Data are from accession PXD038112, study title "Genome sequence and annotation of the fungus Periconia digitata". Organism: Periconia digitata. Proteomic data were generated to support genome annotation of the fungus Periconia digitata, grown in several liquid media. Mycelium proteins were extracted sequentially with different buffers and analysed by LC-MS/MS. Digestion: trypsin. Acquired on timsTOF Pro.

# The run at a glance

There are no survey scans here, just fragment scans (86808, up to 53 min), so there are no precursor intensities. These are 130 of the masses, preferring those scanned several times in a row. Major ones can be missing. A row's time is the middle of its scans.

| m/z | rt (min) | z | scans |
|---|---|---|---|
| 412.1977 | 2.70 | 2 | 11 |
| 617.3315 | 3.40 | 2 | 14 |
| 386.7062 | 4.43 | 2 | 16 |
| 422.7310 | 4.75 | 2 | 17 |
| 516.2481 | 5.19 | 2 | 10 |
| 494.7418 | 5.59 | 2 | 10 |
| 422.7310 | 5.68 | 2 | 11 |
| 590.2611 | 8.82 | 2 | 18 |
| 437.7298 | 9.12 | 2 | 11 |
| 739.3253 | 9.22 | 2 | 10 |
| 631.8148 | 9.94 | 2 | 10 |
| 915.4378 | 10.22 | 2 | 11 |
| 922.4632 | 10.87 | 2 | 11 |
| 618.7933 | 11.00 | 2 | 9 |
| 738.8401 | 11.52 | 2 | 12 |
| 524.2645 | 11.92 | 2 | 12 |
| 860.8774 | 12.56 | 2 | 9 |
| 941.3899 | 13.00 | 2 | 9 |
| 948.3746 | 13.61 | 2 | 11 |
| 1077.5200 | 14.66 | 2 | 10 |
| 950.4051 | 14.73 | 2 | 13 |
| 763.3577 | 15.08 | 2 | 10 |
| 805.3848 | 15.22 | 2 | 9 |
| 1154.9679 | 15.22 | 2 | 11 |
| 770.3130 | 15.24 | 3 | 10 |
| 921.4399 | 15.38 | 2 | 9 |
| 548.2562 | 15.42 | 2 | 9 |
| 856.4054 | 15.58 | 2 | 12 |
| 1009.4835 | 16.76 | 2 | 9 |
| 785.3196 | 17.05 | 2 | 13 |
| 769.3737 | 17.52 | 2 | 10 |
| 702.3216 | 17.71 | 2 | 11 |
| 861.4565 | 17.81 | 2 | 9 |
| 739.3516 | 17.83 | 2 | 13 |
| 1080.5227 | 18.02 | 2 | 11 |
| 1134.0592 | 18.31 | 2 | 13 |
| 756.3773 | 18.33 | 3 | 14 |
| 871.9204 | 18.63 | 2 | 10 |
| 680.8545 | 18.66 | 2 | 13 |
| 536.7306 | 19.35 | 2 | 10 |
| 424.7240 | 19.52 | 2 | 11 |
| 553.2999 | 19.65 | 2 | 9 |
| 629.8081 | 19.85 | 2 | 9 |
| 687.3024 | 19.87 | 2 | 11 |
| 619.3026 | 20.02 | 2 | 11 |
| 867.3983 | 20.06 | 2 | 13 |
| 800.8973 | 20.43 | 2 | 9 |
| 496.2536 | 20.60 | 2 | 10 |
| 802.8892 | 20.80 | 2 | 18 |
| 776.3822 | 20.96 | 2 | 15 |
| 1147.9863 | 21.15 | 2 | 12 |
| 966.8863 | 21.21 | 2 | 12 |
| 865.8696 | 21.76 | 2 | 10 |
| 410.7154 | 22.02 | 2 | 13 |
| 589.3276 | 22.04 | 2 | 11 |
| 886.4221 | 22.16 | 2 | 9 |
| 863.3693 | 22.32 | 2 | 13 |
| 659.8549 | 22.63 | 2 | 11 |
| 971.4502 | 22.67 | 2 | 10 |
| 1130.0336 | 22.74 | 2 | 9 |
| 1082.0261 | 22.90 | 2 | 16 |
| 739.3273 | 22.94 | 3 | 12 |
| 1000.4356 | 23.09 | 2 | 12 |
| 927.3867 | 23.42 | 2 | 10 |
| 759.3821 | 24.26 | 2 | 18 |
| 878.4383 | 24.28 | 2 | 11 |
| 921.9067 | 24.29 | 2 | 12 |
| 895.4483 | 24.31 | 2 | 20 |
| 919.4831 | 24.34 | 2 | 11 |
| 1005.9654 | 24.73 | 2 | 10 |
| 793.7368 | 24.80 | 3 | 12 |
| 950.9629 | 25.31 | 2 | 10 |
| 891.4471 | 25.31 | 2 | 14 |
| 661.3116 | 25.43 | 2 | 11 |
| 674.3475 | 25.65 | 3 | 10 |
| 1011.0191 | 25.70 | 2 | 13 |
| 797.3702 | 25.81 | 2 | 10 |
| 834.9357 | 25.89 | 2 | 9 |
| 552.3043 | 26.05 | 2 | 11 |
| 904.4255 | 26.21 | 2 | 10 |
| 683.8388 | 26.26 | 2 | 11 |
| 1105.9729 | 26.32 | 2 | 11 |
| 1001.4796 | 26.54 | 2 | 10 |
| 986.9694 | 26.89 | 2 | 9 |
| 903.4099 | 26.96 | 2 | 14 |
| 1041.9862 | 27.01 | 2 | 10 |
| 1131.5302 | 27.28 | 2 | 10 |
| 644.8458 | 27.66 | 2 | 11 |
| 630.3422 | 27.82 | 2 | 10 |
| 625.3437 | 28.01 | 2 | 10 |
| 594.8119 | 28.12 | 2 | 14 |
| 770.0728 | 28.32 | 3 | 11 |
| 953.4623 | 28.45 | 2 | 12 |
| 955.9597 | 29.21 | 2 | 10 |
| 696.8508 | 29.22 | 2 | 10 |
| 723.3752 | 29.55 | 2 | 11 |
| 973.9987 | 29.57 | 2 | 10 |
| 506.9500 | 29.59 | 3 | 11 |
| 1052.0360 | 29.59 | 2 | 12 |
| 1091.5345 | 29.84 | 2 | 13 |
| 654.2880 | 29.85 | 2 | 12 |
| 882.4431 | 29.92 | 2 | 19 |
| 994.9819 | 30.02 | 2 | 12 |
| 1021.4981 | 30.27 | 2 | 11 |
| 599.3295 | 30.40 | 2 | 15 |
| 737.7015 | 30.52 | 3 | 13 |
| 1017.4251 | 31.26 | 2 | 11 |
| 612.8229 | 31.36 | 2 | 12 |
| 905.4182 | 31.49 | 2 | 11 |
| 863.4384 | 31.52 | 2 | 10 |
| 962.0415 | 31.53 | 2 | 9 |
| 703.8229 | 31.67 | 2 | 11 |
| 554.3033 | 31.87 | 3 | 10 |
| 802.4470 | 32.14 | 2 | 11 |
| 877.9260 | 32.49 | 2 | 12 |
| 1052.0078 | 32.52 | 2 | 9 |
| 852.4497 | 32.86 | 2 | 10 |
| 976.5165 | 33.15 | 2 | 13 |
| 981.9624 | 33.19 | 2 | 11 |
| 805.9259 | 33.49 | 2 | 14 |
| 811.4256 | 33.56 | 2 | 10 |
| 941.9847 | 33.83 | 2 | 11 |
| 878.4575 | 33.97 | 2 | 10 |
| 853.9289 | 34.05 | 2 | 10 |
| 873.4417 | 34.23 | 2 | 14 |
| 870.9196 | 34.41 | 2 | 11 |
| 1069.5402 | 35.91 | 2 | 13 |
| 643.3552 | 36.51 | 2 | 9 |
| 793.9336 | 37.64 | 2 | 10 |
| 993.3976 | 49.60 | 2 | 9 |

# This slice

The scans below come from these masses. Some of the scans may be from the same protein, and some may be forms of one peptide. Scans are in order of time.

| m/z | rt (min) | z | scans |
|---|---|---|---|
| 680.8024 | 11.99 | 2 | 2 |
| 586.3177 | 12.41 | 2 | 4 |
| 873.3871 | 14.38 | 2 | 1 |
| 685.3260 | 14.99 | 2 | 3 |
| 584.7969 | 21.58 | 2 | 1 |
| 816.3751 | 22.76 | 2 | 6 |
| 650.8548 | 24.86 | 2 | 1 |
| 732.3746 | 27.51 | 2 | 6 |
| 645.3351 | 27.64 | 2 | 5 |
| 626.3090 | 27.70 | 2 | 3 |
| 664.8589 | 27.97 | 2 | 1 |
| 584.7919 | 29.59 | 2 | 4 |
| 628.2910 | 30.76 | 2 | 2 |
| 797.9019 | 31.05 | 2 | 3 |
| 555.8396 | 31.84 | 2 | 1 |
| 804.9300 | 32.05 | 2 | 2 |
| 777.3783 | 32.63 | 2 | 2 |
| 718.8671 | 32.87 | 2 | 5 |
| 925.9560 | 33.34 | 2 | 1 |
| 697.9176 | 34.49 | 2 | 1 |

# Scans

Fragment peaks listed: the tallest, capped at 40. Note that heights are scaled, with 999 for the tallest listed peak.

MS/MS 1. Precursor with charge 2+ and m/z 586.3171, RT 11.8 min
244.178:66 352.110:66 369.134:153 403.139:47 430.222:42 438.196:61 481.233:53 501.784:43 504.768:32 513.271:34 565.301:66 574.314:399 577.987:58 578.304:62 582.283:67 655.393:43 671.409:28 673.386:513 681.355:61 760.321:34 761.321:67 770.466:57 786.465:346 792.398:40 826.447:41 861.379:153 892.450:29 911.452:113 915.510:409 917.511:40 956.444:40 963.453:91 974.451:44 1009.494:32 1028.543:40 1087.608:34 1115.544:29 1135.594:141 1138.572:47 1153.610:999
Candidate sequences: {"QQELVTQTPK": 0.85}
From: RNA polymerase II subunit A C-terminal domain phosphatase (PDIGIT_LOCUS8037, A0A9W4UH80)
Ion assignments: 369.134: b3-NH3, 481.233: b4-H2O, 574.314: y5, 673.386: y6, 681.355: b6-H2O, 786.465: y7, 911.452: b8-NH3, 915.510: y8

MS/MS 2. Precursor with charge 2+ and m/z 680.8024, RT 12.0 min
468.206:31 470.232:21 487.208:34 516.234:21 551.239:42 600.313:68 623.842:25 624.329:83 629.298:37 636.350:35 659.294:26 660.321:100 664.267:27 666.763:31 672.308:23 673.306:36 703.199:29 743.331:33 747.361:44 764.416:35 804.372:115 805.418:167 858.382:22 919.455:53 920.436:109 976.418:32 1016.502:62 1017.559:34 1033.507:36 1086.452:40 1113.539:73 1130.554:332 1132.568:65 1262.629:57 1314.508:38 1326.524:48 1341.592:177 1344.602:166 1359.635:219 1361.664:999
Candidate sequences: {"DDPNNPNYNAVK": 0.85}
From: RNA polymerase II subunit A C-terminal domain phosphatase (PDIGIT_LOCUS8037, A0A9W4UH80)
Ion assignments: 672.308: precursor-NH3 2+, 805.418: y7, 919.455: y8, 1033.507: y9, 1113.539: y10-NH3, 1130.554: y10

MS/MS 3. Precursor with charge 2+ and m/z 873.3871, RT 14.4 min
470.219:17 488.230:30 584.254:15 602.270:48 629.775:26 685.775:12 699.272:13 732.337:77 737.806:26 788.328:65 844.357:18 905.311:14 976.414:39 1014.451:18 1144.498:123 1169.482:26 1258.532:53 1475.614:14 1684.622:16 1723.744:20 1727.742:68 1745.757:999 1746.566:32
Candidate sequences: {"GITSENPADEPTEEEK": 0.90}
From: Nucleolar protein 58 (PDIGIT_LOCUS15381, A0A9W4UWE8)
Ion assignments: 470.219: b5-H2O, 488.230: b5, 584.254: b6-H2O, 602.270: b6, 629.775: y11 2+, 685.775: y12-NH3 2+, 732.337: y6, 737.806: y13 2+, 788.328: y14 2+, 844.357: y7-NH3, 976.414: y8, 1014.451: b10, 1144.498: y10, 1258.532: y11, 1745.757: precursor

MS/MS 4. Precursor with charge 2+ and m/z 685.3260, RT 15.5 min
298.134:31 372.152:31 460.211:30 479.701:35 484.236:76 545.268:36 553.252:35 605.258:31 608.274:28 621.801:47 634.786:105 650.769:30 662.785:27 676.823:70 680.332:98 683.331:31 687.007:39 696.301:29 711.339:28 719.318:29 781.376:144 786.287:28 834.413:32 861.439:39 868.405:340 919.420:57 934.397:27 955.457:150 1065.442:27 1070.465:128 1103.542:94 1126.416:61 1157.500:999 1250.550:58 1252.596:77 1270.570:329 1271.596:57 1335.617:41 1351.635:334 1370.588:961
Candidate sequences: {"VLSDSSTQDVYR": 0.99}
From: Nucleolar protein 58 (PDIGIT_LOCUS15381, A0A9W4UWE8)
Ion assignments: 484.236: b5-H2O, 676.823: precursor-NH3 2+, 680.332: y5, 781.376: y6, 868.405: y7, 955.457: y8, 1070.465: y9, 1157.500: y10, 1270.570: y11

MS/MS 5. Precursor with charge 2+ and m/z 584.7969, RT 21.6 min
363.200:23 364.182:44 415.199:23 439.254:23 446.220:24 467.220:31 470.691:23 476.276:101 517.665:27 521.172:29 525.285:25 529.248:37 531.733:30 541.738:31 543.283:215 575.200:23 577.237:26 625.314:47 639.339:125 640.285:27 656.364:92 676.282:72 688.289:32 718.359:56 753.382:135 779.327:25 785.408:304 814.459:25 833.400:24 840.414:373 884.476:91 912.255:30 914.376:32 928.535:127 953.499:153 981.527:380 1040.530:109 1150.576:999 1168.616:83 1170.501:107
Candidate sequences: {"QSLSNYLSTR": 0.99}
From: Nucleolar protein 58 (PDIGIT_LOCUS15381, A0A9W4UWE8)
Ion assignments: 363.200: y3, 364.182: int. YLS, 476.276: y4, 639.339: y5, 676.282: b6-NH3, 753.382: y6, 840.414: y7, 953.499: y8, 1040.530: y9
Probably co-isolated: ADPVELPAEAR [z=2] - 543.283: y5, 625.314: b6, 656.364: y6, 785.408: y7, 884.476: y8, 981.527: y9

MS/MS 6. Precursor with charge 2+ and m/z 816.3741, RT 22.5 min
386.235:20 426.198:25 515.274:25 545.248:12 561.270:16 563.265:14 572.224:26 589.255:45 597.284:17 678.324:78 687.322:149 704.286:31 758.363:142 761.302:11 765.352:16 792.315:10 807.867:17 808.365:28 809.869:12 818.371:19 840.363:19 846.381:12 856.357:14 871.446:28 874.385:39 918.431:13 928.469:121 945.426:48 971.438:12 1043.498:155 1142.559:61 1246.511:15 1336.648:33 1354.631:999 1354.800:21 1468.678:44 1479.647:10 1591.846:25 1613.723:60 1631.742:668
Candidate sequences: {"YNPDVDGLAGDEPAAK": 0.99}
From: Nucleolar protein 58 (PDIGIT_LOCUS15381, A0A9W4UWE8)
Ion assignments: 386.235: y4, 426.198: int. NPDV, 515.274: y5, 563.265: y12-NH3 2+, 572.224: b5-NH3, 589.255: b5, 597.284: int. PDVDGL, 687.322: y7, 704.286: b6, 758.363: y8, 761.302: b7, 807.867: precursor-NH3 2+, 808.365: precursor-NH3 2+ isotope, 871.446: y9, 874.385: b8, 928.469: y10, 945.426: b9, 1043.498: y11, 1142.559: y12, 1246.511: b12, 1336.648: y14-H2O, 1354.631: y14, 1468.678: y15, 1631.742: precursor

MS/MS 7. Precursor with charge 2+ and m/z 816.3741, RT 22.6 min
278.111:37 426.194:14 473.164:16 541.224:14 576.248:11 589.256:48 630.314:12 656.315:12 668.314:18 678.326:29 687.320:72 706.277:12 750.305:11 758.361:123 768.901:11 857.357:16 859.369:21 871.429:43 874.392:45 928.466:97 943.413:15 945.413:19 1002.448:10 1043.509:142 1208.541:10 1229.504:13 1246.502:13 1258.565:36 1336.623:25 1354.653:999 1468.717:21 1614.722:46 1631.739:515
The same precursor as scan 6 and at about the same time. The peaks in common include scan 6's b9, b12, y7, y8, y9, y10, y11 and y14.
Candidate sequences: {"YNPDVDGLAGDEPAAK": 0.99}
From: Nucleolar protein 58 (PDIGIT_LOCUS15381, A0A9W4UWE8)
Ion assignments: 278.111: b2, 426.194: int. NPDV, 473.164: b4-NH3, 589.256: b5, 630.314: y6, 687.320: y7, 758.361: y8, 857.357: b8-NH3, 871.429: y9, 874.392: b8, 928.466: y10, 945.413: b9, 1002.448: b10, 1043.509: y11, 1229.504: b12-NH3, 1246.502: b12, 1336.623: y14-H2O, 1354.653: y14, 1468.717: y15, 1631.739: precursor

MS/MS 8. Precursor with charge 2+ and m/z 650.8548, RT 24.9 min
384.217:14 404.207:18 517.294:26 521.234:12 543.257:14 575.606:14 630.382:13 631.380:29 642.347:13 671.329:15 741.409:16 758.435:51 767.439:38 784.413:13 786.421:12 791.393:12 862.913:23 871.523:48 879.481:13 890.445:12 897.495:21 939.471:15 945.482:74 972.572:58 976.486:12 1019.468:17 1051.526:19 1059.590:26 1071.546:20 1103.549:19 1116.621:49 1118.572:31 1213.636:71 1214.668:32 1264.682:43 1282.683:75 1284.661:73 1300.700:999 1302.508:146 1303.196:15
Candidate sequences: {"SPGSTIQILGAEK": 0.99}
From: Nucleolar protein 58 (PDIGIT_LOCUS15381, A0A9W4UWE8)
Ion assignments: 404.207: y4, 517.294: y5, 630.382: y6, 642.347: precursor-NH3 2+, 671.329: b7, 741.409: y7-NH3, 758.435: y7, 784.413: b8, 871.523: y8, 879.481: b9-H2O, 897.495: b9, 972.572: y9, 1059.590: y10, 1116.621: y11, 1300.700: precursor

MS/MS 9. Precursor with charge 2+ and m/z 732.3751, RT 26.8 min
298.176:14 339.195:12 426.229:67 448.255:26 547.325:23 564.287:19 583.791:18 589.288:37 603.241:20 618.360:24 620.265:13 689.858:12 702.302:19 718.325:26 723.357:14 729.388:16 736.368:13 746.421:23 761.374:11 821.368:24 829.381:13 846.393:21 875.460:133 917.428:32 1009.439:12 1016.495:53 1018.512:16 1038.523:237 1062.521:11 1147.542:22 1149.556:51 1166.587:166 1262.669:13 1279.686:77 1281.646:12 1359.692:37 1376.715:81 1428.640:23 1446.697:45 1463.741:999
Candidate sequences: {"SPIQYEQAVMVAK": 0.99}
From: Uncharacterized protein (PDIGIT_LOCUS9981, A0A9W4XQB8)
Ion assignments: 298.176: b3, 426.229: b4, 448.255: y4, 547.325: y5, 583.791: y10 2+, 589.288: b5, 618.360: y6, 718.325: b6, 729.388: y7-NH3, 746.421: y7, 829.381: b7-NH3, 846.393: b7, 875.460: y8, 917.428: b8, 1016.495: b9, 1038.523: y9, 1147.542: b10, 1149.556: y10-NH3, 1166.587: y10, 1279.686: y11, 1359.692: y12-NH3, 1376.715: y12, 1463.741: precursor

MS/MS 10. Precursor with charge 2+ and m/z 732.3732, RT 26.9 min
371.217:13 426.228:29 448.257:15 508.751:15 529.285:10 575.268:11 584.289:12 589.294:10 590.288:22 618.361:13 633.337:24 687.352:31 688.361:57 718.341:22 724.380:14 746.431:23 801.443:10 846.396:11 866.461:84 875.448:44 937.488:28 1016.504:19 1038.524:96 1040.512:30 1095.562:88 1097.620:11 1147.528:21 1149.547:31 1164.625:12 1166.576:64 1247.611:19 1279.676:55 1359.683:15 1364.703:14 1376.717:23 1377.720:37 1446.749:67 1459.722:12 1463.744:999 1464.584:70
Same precursor as scan 9 and at about the same time. The peaks in common include that scan's b10, y4, y6, y7, y9, y10, y11 and y12.
Candidate sequences: {"SPIQYEQAVMVAK": 0.99}
From: Uncharacterized protein (PDIGIT_LOCUS9981, A0A9W4XQB8)
Ion assignments: 426.228: b4, 448.257: y4, 589.294: b5, 618.361: y6, 718.341: b6, 746.431: y7, 846.396: b7, 1016.504: b9, 1038.524: y9, 1147.528: b10, 1149.547: y10-NH3, 1166.576: y10, 1279.676: y11, 1359.683: y12-NH3, 1376.717: y12, 1377.720: y12 isotope, 1463.744: precursor

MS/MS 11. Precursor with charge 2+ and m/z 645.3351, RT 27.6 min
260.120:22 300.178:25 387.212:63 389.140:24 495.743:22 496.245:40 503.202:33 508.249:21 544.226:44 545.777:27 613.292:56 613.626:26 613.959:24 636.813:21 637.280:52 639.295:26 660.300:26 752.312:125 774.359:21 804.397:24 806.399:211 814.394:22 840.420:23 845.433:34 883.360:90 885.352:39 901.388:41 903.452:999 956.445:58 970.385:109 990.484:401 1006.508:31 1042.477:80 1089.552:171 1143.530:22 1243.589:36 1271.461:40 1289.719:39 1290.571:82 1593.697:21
Candidate sequences: {"SIVSPPSFDNVK": 0.90}
From: Uncharacterized protein (PDIGIT_LOCUS9981, A0A9W4XQB8)
Ion assignments: 495.743: y9 2+, 660.300: int. PSFDNV, 806.399: y7, 903.452: y8, 990.484: y9, 1089.552: y10

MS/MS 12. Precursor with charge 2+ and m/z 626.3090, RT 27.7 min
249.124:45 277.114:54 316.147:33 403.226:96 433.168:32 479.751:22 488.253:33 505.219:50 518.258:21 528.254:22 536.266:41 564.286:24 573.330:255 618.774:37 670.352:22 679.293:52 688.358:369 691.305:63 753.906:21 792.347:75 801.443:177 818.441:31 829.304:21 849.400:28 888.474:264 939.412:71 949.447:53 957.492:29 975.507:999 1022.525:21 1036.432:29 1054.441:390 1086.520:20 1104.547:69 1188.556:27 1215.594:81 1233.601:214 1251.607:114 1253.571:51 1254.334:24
Candidate sequences: {"FESSLDGIVER": 0.99}
From: RNA polymerase II subunit A C-terminal domain phosphatase (PDIGIT_LOCUS8037, A0A9W4UH80)
Ion assignments: 249.124: a2, 277.114: b2, 316.147: int. SLD, 403.226: y3, 433.168: b4-H2O, 479.751: y9-NH3 2+, 488.253: y9 2+, 573.330: y5, 670.352: y6-H2O, 679.293: b6, 688.358: y6, 801.443: y7, 849.400: b8, 888.474: y8, 957.492: y9-H2O, 975.507: y9, 1086.520: y10-H2O, 1104.547: y10, 1251.607: precursor

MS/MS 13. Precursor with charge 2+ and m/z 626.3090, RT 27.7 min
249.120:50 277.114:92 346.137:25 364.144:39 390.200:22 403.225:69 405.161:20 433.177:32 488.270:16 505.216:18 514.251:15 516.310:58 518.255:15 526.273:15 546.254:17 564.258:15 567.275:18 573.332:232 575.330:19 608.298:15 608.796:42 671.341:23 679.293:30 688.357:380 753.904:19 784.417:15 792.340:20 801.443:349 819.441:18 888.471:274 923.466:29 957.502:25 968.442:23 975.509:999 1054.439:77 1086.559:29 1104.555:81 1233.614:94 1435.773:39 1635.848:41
The same precursor as scan 12 and at about the same time. The peaks in common include scan 12's b6, y3, y5, y6, y7, y8, y9 and y10.
Candidate sequences: {"FESSLDGIVER": 0.99}
From: RNA polymerase II subunit A C-terminal domain phosphatase (PDIGIT_LOCUS8037, A0A9W4UH80)
Ion assignments: 249.120: a2, 277.114: b2, 346.137: b3-H2O, 364.144: b3, 403.225: y3, 433.177: b4-H2O, 516.310: y4, 546.254: b5-H2O, 564.258: b5, 573.332: y5, 671.341: y6-NH3, 679.293: b6, 688.357: y6, 784.417: y7-NH3, 801.443: y7, 888.471: y8, 957.502: y9-H2O, 975.509: y9, 1086.559: y10-H2O, 1104.555: y10

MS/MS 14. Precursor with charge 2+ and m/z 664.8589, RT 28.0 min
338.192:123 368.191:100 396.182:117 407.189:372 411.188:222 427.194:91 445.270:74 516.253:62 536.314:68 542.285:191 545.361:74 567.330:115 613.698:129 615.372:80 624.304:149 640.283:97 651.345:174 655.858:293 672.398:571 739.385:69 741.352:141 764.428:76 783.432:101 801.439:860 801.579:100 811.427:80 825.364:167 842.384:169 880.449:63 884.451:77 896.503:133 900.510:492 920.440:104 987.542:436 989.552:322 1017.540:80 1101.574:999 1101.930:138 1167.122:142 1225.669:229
Candidate sequences: {"NLNSVEGAVNALK": 0.99}
From: Nucleolar protein 58 (PDIGIT_LOCUS15381, A0A9W4UWE8)
Ion assignments: 411.188: b4-H2O, 445.270: y4, 542.285: y11-H2O 2+, 615.372: y6, 640.283: b6-NH3, 655.858: precursor-H2O 2+, 672.398: y7, 783.432: y8-H2O, 801.439: y8, 884.451: b9, 900.510: y9, 987.542: y10, 1101.574: y11

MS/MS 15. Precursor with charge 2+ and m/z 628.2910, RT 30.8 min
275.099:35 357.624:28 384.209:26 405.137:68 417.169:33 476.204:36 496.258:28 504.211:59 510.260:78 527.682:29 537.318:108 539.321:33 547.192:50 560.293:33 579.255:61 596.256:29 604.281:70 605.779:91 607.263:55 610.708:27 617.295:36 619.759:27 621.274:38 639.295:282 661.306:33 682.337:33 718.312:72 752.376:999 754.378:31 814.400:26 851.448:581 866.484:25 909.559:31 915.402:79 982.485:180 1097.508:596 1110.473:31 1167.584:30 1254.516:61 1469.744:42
Candidate sequences: {"SADMVLEEFSK": 0.99}
From: Cytochrome P450 61 (PDIGIT_LOCUS280, A0A9W4TZC2)
Ion assignments: 405.137: b4, 504.211: b5, 510.260: y4, 617.295: b6, 621.274: y5-H2O, 639.295: y5, 752.376: y6, 851.448: y7, 982.485: y8, 1097.508: y9

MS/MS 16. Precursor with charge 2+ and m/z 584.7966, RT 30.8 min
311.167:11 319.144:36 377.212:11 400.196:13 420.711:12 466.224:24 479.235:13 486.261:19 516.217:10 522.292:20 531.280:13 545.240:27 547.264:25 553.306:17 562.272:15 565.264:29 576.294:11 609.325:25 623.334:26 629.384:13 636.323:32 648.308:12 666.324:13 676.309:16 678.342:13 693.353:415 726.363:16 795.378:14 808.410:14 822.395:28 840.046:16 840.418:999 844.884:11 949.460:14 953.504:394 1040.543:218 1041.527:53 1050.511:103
The same precursor as scan 5, but 9 min later. Recurring here: that scan's y7, y8 and y9.
Candidate sequences: {"QSLSNYLSTR": 0.75}
From: Nucleolar protein 58 (PDIGIT_LOCUS15381, A0A9W4UWE8), if the peptide is right
Ion assignments: 311.167: b3-H2O, 420.711: y7 2+, 576.294: precursor-NH3 2+, 822.395: y7-H2O, 840.418: y7, 953.504: y8, 1040.543: y9

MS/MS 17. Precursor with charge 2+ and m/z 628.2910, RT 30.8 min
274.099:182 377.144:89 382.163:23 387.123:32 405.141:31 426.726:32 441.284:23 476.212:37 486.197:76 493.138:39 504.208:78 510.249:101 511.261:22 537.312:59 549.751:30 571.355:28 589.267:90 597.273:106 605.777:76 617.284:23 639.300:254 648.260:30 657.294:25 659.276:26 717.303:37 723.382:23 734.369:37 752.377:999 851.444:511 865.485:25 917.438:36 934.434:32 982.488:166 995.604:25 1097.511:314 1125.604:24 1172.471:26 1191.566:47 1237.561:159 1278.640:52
Same precursor as scan 15 and at about the same time. Shared peaks include that scan's b5, b6, y4, y5, y6, y7, y8 and y9.
Candidate sequences: {"SADMVLEEFSK": 0.99}
From: Cytochrome P450 61 (PDIGIT_LOCUS280, A0A9W4TZC2)
Ion assignments: 274.099: b3, 377.144: a4, 387.123: b4-H2O, 405.141: b4, 476.212: a5, 486.197: b5-H2O, 504.208: b5, 510.249: y4, 617.284: b6, 639.300: y5, 734.369: y6-H2O, 752.377: y6, 851.444: y7, 982.488: y8, 1097.511: y9

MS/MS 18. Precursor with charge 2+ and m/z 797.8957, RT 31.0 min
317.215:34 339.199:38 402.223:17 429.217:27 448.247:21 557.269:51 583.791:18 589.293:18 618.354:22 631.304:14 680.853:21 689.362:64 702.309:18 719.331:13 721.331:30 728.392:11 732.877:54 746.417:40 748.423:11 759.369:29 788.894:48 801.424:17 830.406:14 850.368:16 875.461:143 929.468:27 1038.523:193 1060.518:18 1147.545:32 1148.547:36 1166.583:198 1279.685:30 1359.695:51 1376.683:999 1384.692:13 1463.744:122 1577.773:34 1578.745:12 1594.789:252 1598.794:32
Against scan 9, this peptide measures about 131.04 Da heavier. The peaks in common include that scan's y4, y6, y7, y8, y9, y10, y10 2+ and y11. Shifted by that mass: that scan's b3 to 429.217 (b4 here), b4 to 557.269 (b5 here), b9 to 1147.545 (b10 here).
Candidate sequences: {"MSPIQYEQAVMVAK": 0.99}
From: Uncharacterized protein (PDIGIT_LOCUS9981, A0A9W4XQB8)
Ion assignments: 317.215: y3, 339.199: int. PIQ, 429.217: b4, 448.247: y4, 557.269: b5, 583.791: y10 2+, 618.354: y6, 631.304: int. PIQYE, 746.417: y7, 788.894: precursor-H2O 2+, 875.461: y8, 1038.523: y9, 1147.545: b10, 1148.547: y10-H2O, 1166.583: y10, 1279.685: y11, 1359.695: y12-NH3, 1463.744: y13, 1594.789: precursor

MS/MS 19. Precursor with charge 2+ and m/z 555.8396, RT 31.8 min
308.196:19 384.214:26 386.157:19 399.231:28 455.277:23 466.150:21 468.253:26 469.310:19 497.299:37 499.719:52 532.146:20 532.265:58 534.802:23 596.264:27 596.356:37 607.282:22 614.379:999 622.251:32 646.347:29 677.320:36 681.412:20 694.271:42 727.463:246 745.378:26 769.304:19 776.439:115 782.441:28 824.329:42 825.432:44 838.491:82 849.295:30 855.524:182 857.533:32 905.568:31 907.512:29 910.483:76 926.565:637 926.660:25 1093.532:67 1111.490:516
Candidate sequences: {"AIAQLPGLSLK": 0.80}
From: Nucleolar protein 58 (PDIGIT_LOCUS15381, A0A9W4UWE8), if the peptide is right
Ion assignments: 384.214: b4, 455.277: y9-NH3 2+, 469.310: a5, 497.299: b5, 614.379: y6, 727.463: y7, 838.491: y8-NH3, 855.524: y8, 926.565: y9

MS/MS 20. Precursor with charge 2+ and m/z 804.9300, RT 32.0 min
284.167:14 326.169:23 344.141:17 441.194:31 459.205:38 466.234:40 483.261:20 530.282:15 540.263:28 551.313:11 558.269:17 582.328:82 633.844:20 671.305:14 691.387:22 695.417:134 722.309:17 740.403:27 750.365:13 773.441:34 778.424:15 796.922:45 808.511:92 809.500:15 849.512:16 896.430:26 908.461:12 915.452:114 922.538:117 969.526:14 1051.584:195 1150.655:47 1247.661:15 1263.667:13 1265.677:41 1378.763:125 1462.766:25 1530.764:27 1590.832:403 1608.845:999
Candidate sequences: {"ETLDVENLLVQAHK": 0.99}
From: Uncharacterized protein (PDIGIT_LOCUS7152, A0A9W4XJP5)
Ion assignments: 284.167: y2, 326.169: b3-H2O, 344.141: int. DVE, 441.194: b4-H2O, 459.205: b4, 466.234: y4-NH3, 483.261: y4, 530.282: a5, 540.263: b5-H2O, 558.269: b5, 582.328: y5, 695.417: y6, 740.403: y13 2+, 808.511: y7, 896.430: b8-H2O, 922.538: y8, 1051.584: y9, 1150.655: y10, 1247.661: y11-H2O, 1265.677: y11, 1378.763: y12, 1462.766: b13, 1608.845: precursor

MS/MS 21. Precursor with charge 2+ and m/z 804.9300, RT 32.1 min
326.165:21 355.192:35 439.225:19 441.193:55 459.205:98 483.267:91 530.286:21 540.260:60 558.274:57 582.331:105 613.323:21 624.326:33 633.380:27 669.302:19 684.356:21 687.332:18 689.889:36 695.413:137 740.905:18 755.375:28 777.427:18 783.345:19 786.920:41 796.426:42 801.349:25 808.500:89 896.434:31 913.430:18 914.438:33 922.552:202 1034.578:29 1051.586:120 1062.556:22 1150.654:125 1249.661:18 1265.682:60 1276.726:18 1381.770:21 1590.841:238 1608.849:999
The same precursor as scan 20 and at about the same time. Shared peaks include scan 20's y4, y5, y6, y7, y8, y9, y10 and y11.
Candidate sequences: {"ETLDVENLLVQAHK": 0.99}
From: Uncharacterized protein (PDIGIT_LOCUS7152, A0A9W4XJP5)
Ion assignments: 326.165: b3-H2O, 441.193: b4-H2O, 459.205: b4, 483.267: y4, 540.260: b5-H2O, 558.274: b5, 582.331: y5, 669.302: b6-H2O, 687.332: b6, 689.889: y12 2+, 695.413: y6, 783.345: b7-H2O, 796.426: precursor-NH3 2+, 801.349: b7, 808.500: y7, 896.434: b8-H2O, 914.438: b8, 922.552: y8, 1034.578: y9-NH3, 1051.586: y9, 1150.654: y10, 1265.682: y11, 1608.849: precursor

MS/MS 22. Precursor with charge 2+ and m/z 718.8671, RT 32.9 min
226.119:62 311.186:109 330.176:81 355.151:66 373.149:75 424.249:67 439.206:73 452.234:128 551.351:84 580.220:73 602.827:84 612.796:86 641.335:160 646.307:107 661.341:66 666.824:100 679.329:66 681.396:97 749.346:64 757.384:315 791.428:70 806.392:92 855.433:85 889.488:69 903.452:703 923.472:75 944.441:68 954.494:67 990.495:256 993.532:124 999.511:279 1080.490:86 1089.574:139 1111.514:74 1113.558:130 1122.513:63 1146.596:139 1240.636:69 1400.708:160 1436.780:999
Compared with scan 11, this peptide measures about 147.06 Da heavier. Recurring here: that scan's y7, y8, y9 and y10.
Candidate sequences: {"FSIVSPPSFDNVK": 0.85}
From: Uncharacterized protein (PDIGIT_LOCUS9981, A0A9W4XQB8)
Ion assignments: 330.176: b3-H2O, 452.234: y8 2+, 806.392: y7, 903.452: y8, 990.495: y9, 1089.574: y10

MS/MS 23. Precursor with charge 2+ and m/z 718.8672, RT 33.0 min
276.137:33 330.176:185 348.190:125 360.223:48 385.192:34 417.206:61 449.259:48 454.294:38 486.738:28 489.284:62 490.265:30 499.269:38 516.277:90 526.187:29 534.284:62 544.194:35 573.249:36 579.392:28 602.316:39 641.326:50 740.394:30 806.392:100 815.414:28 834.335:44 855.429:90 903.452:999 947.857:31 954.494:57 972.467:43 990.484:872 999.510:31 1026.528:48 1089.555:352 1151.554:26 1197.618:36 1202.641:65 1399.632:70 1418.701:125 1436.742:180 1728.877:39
The same precursor as scan 22 and at about the same time. The peaks in common include that scan's y7, y8, y9 and y10.
Candidate sequences: {"FSIVSPPSFDNVK": 0.99}
From: Uncharacterized protein (PDIGIT_LOCUS9981, A0A9W4XQB8)
Ion assignments: 330.176: b3-H2O, 348.190: b3, 360.223: y3, 486.738: y9-H2O 2+, 516.277: b5-H2O, 534.284: b5, 806.392: y7, 815.414: b8, 903.452: y8, 972.467: y9-H2O, 990.484: y9, 1089.555: y10, 1202.641: y11, 1436.742: precursor

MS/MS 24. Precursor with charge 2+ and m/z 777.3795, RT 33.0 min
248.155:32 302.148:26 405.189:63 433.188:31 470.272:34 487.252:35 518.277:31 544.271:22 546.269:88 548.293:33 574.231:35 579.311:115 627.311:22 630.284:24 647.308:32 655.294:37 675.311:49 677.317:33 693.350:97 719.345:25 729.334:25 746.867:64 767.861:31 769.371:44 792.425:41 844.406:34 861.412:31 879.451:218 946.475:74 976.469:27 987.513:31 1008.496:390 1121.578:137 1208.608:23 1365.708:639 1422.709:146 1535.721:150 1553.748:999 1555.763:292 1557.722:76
Candidate sequences: {"MGPFLESVNPSFTK": 0.99}
From: Cytochrome P450 61 (PDIGIT_LOCUS280, A0A9W4TZC2)
Ion assignments: 248.155: y2, 302.148: int. GPF, 433.188: b4, 487.252: int. PFLE, 518.277: a5, 546.269: b5, 579.311: y5, 675.311: b6, 693.350: y6, 792.425: y7, 861.412: b8, 879.451: y8, 1008.496: y9, 1121.578: y10, 1365.708: y12, 1422.709: y13, 1553.748: precursor

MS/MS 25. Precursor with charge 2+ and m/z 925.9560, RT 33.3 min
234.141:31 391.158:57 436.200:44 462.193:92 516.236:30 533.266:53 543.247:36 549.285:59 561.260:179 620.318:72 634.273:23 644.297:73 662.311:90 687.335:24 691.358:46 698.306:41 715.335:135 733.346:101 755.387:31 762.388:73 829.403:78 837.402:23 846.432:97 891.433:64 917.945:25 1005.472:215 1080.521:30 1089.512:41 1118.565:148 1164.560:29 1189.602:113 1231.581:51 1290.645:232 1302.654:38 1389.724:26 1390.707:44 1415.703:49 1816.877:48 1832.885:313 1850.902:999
Candidate sequences: {"FENAVTALNEAAALSDSK": 0.99}
From: Nucleolar protein 58 (PDIGIT_LOCUS15381, A0A9W4UWE8)
Ion assignments: 234.141: y2, 391.158: b3, 436.200: y4, 462.193: b4, 533.266: a5, 543.247: b5-H2O, 549.285: y5, 561.260: b5, 620.318: y6, 644.297: b6-H2O, 662.311: b6, 691.358: y7, 715.335: b7-H2O, 733.346: b7, 762.388: y8, 829.403: b8-NH3, 846.432: b8, 891.433: y9, 1005.472: y10, 1089.512: b10, 1118.565: y11, 1189.602: y12, 1231.581: b12, 1290.645: y13, 1389.724: y14, 1415.703: b14, 1850.902: precursor

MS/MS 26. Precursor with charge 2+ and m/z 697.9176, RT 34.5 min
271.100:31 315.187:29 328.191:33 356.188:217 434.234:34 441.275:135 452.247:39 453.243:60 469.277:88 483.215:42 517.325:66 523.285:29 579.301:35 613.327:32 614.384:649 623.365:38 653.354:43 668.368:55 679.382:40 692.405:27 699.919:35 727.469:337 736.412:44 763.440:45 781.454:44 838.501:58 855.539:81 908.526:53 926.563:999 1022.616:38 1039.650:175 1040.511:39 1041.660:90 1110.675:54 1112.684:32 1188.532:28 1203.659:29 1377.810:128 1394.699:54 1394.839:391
Candidate sequences: {"LGNAIAQLPGLSLK": 0.99}
From: Nucleolar protein 58 (PDIGIT_LOCUS15381, A0A9W4UWE8)
Ion assignments: 356.188: b4, 452.247: b5-NH3, 469.277: b5, 517.325: y5, 523.285: b6-NH3, 614.384: y6, 668.368: b7, 727.469: y7, 763.440: b8-H2O, 781.454: b8, 838.501: y8-NH3, 855.539: y8, 926.563: y9, 1022.616: y10-NH3, 1039.650: y10, 1110.675: y11, 1394.839: precursor

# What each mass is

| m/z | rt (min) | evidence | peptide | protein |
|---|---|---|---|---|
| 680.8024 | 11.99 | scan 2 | DDPNNPNYNAVK | RNA polymerase II subunit A C-terminal domain phosphatase (A0A9W4UH80) |
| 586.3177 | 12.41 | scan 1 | QQELVTQTPK | RNA polymerase II subunit A C-terminal domain phosphatase (A0A9W4UH80) |
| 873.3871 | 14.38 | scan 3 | GITSENPADEPTEEEK | Nucleolar protein 58 (A0A9W4UWE8) |
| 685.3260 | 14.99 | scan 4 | VLSDSSTQDVYR | Nucleolar protein 58 (A0A9W4UWE8) |
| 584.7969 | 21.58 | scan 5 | QSLSNYLSTR | Nucleolar protein 58 (A0A9W4UWE8) |
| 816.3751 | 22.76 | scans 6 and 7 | YNPDVDGLAGDEPAAK | Nucleolar protein 58 (A0A9W4UWE8) |
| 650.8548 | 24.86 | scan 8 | SPGSTIQILGAEK | Nucleolar protein 58 (A0A9W4UWE8) |
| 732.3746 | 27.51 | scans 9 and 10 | SPIQYEQAVMVAK | Uncharacterized protein (A0A9W4XQB8) |
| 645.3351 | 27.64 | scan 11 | SIVSPPSFDNVK | Uncharacterized protein (A0A9W4XQB8) |
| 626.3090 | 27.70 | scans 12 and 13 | FESSLDGIVER | RNA polymerase II subunit A C-terminal domain phosphatase (A0A9W4UH80) |
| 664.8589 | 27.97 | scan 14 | NLNSVEGAVNALK | Nucleolar protein 58 (A0A9W4UWE8) |
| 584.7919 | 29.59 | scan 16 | QSLSNYLSTR (uncertain) | Nucleolar protein 58 (A0A9W4UWE8), if the peptide is right |
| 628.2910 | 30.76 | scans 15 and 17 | SADMVLEEFSK | Cytochrome P450 61 (A0A9W4TZC2) |
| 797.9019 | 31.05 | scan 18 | MSPIQYEQAVMVAK | Uncharacterized protein (A0A9W4XQB8) |
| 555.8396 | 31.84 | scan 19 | AIAQLPGLSLK (uncertain) | Nucleolar protein 58 (A0A9W4UWE8), if the peptide is right |
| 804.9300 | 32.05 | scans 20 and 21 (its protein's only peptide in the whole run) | ETLDVENLLVQAHK | Uncharacterized protein (A0A9W4XJP5) (rests on one peptide) |
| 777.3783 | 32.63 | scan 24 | MGPFLESVNPSFTK | Cytochrome P450 61 (A0A9W4TZC2) |
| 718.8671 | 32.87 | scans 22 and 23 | FSIVSPPSFDNVK | Uncharacterized protein (A0A9W4XQB8) |
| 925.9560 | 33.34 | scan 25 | FENAVTALNEAAALSDSK | Nucleolar protein 58 (A0A9W4UWE8) |
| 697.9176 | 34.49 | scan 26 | LGNAIAQLPGLSLK | Nucleolar protein 58 (A0A9W4UWE8) |

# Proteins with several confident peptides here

- Scans 1, 2, 12 and 13: 3 peptides of RNA polymerase II subunit A C-terminal domain phosphatase (PDIGIT_LOCUS8037, A0A9W4UH80). These scans cover residues 61-71, 185-196 and 330-339 of its 818 residues.
- Scans 3, 4, 5, 6, 7, 8, 14, 25 and 26: 8 peptides of Nucleolar protein 58 (PDIGIT_LOCUS15381, A0A9W4UWE8). These scans cover residues 30-42, 49-66, 93-118, 270-279, 312-324, 380-395 and 442-457 of its 573 residues. Scans 16 and 19 may belong here too.
- Scans 9, 10, 11, 18, 22 and 23: 4 peptides of Uncharacterized protein (PDIGIT_LOCUS9981, A0A9W4XQB8). These scans cover residues 87-99 and 139-152 of its 199 residues.
- Scans 15, 17 and 24: 2 peptides of Cytochrome P450 61 (PDIGIT_LOCUS280, A0A9W4TZC2). These scans cover residues 74-87 and 260-270 of its 534 residues.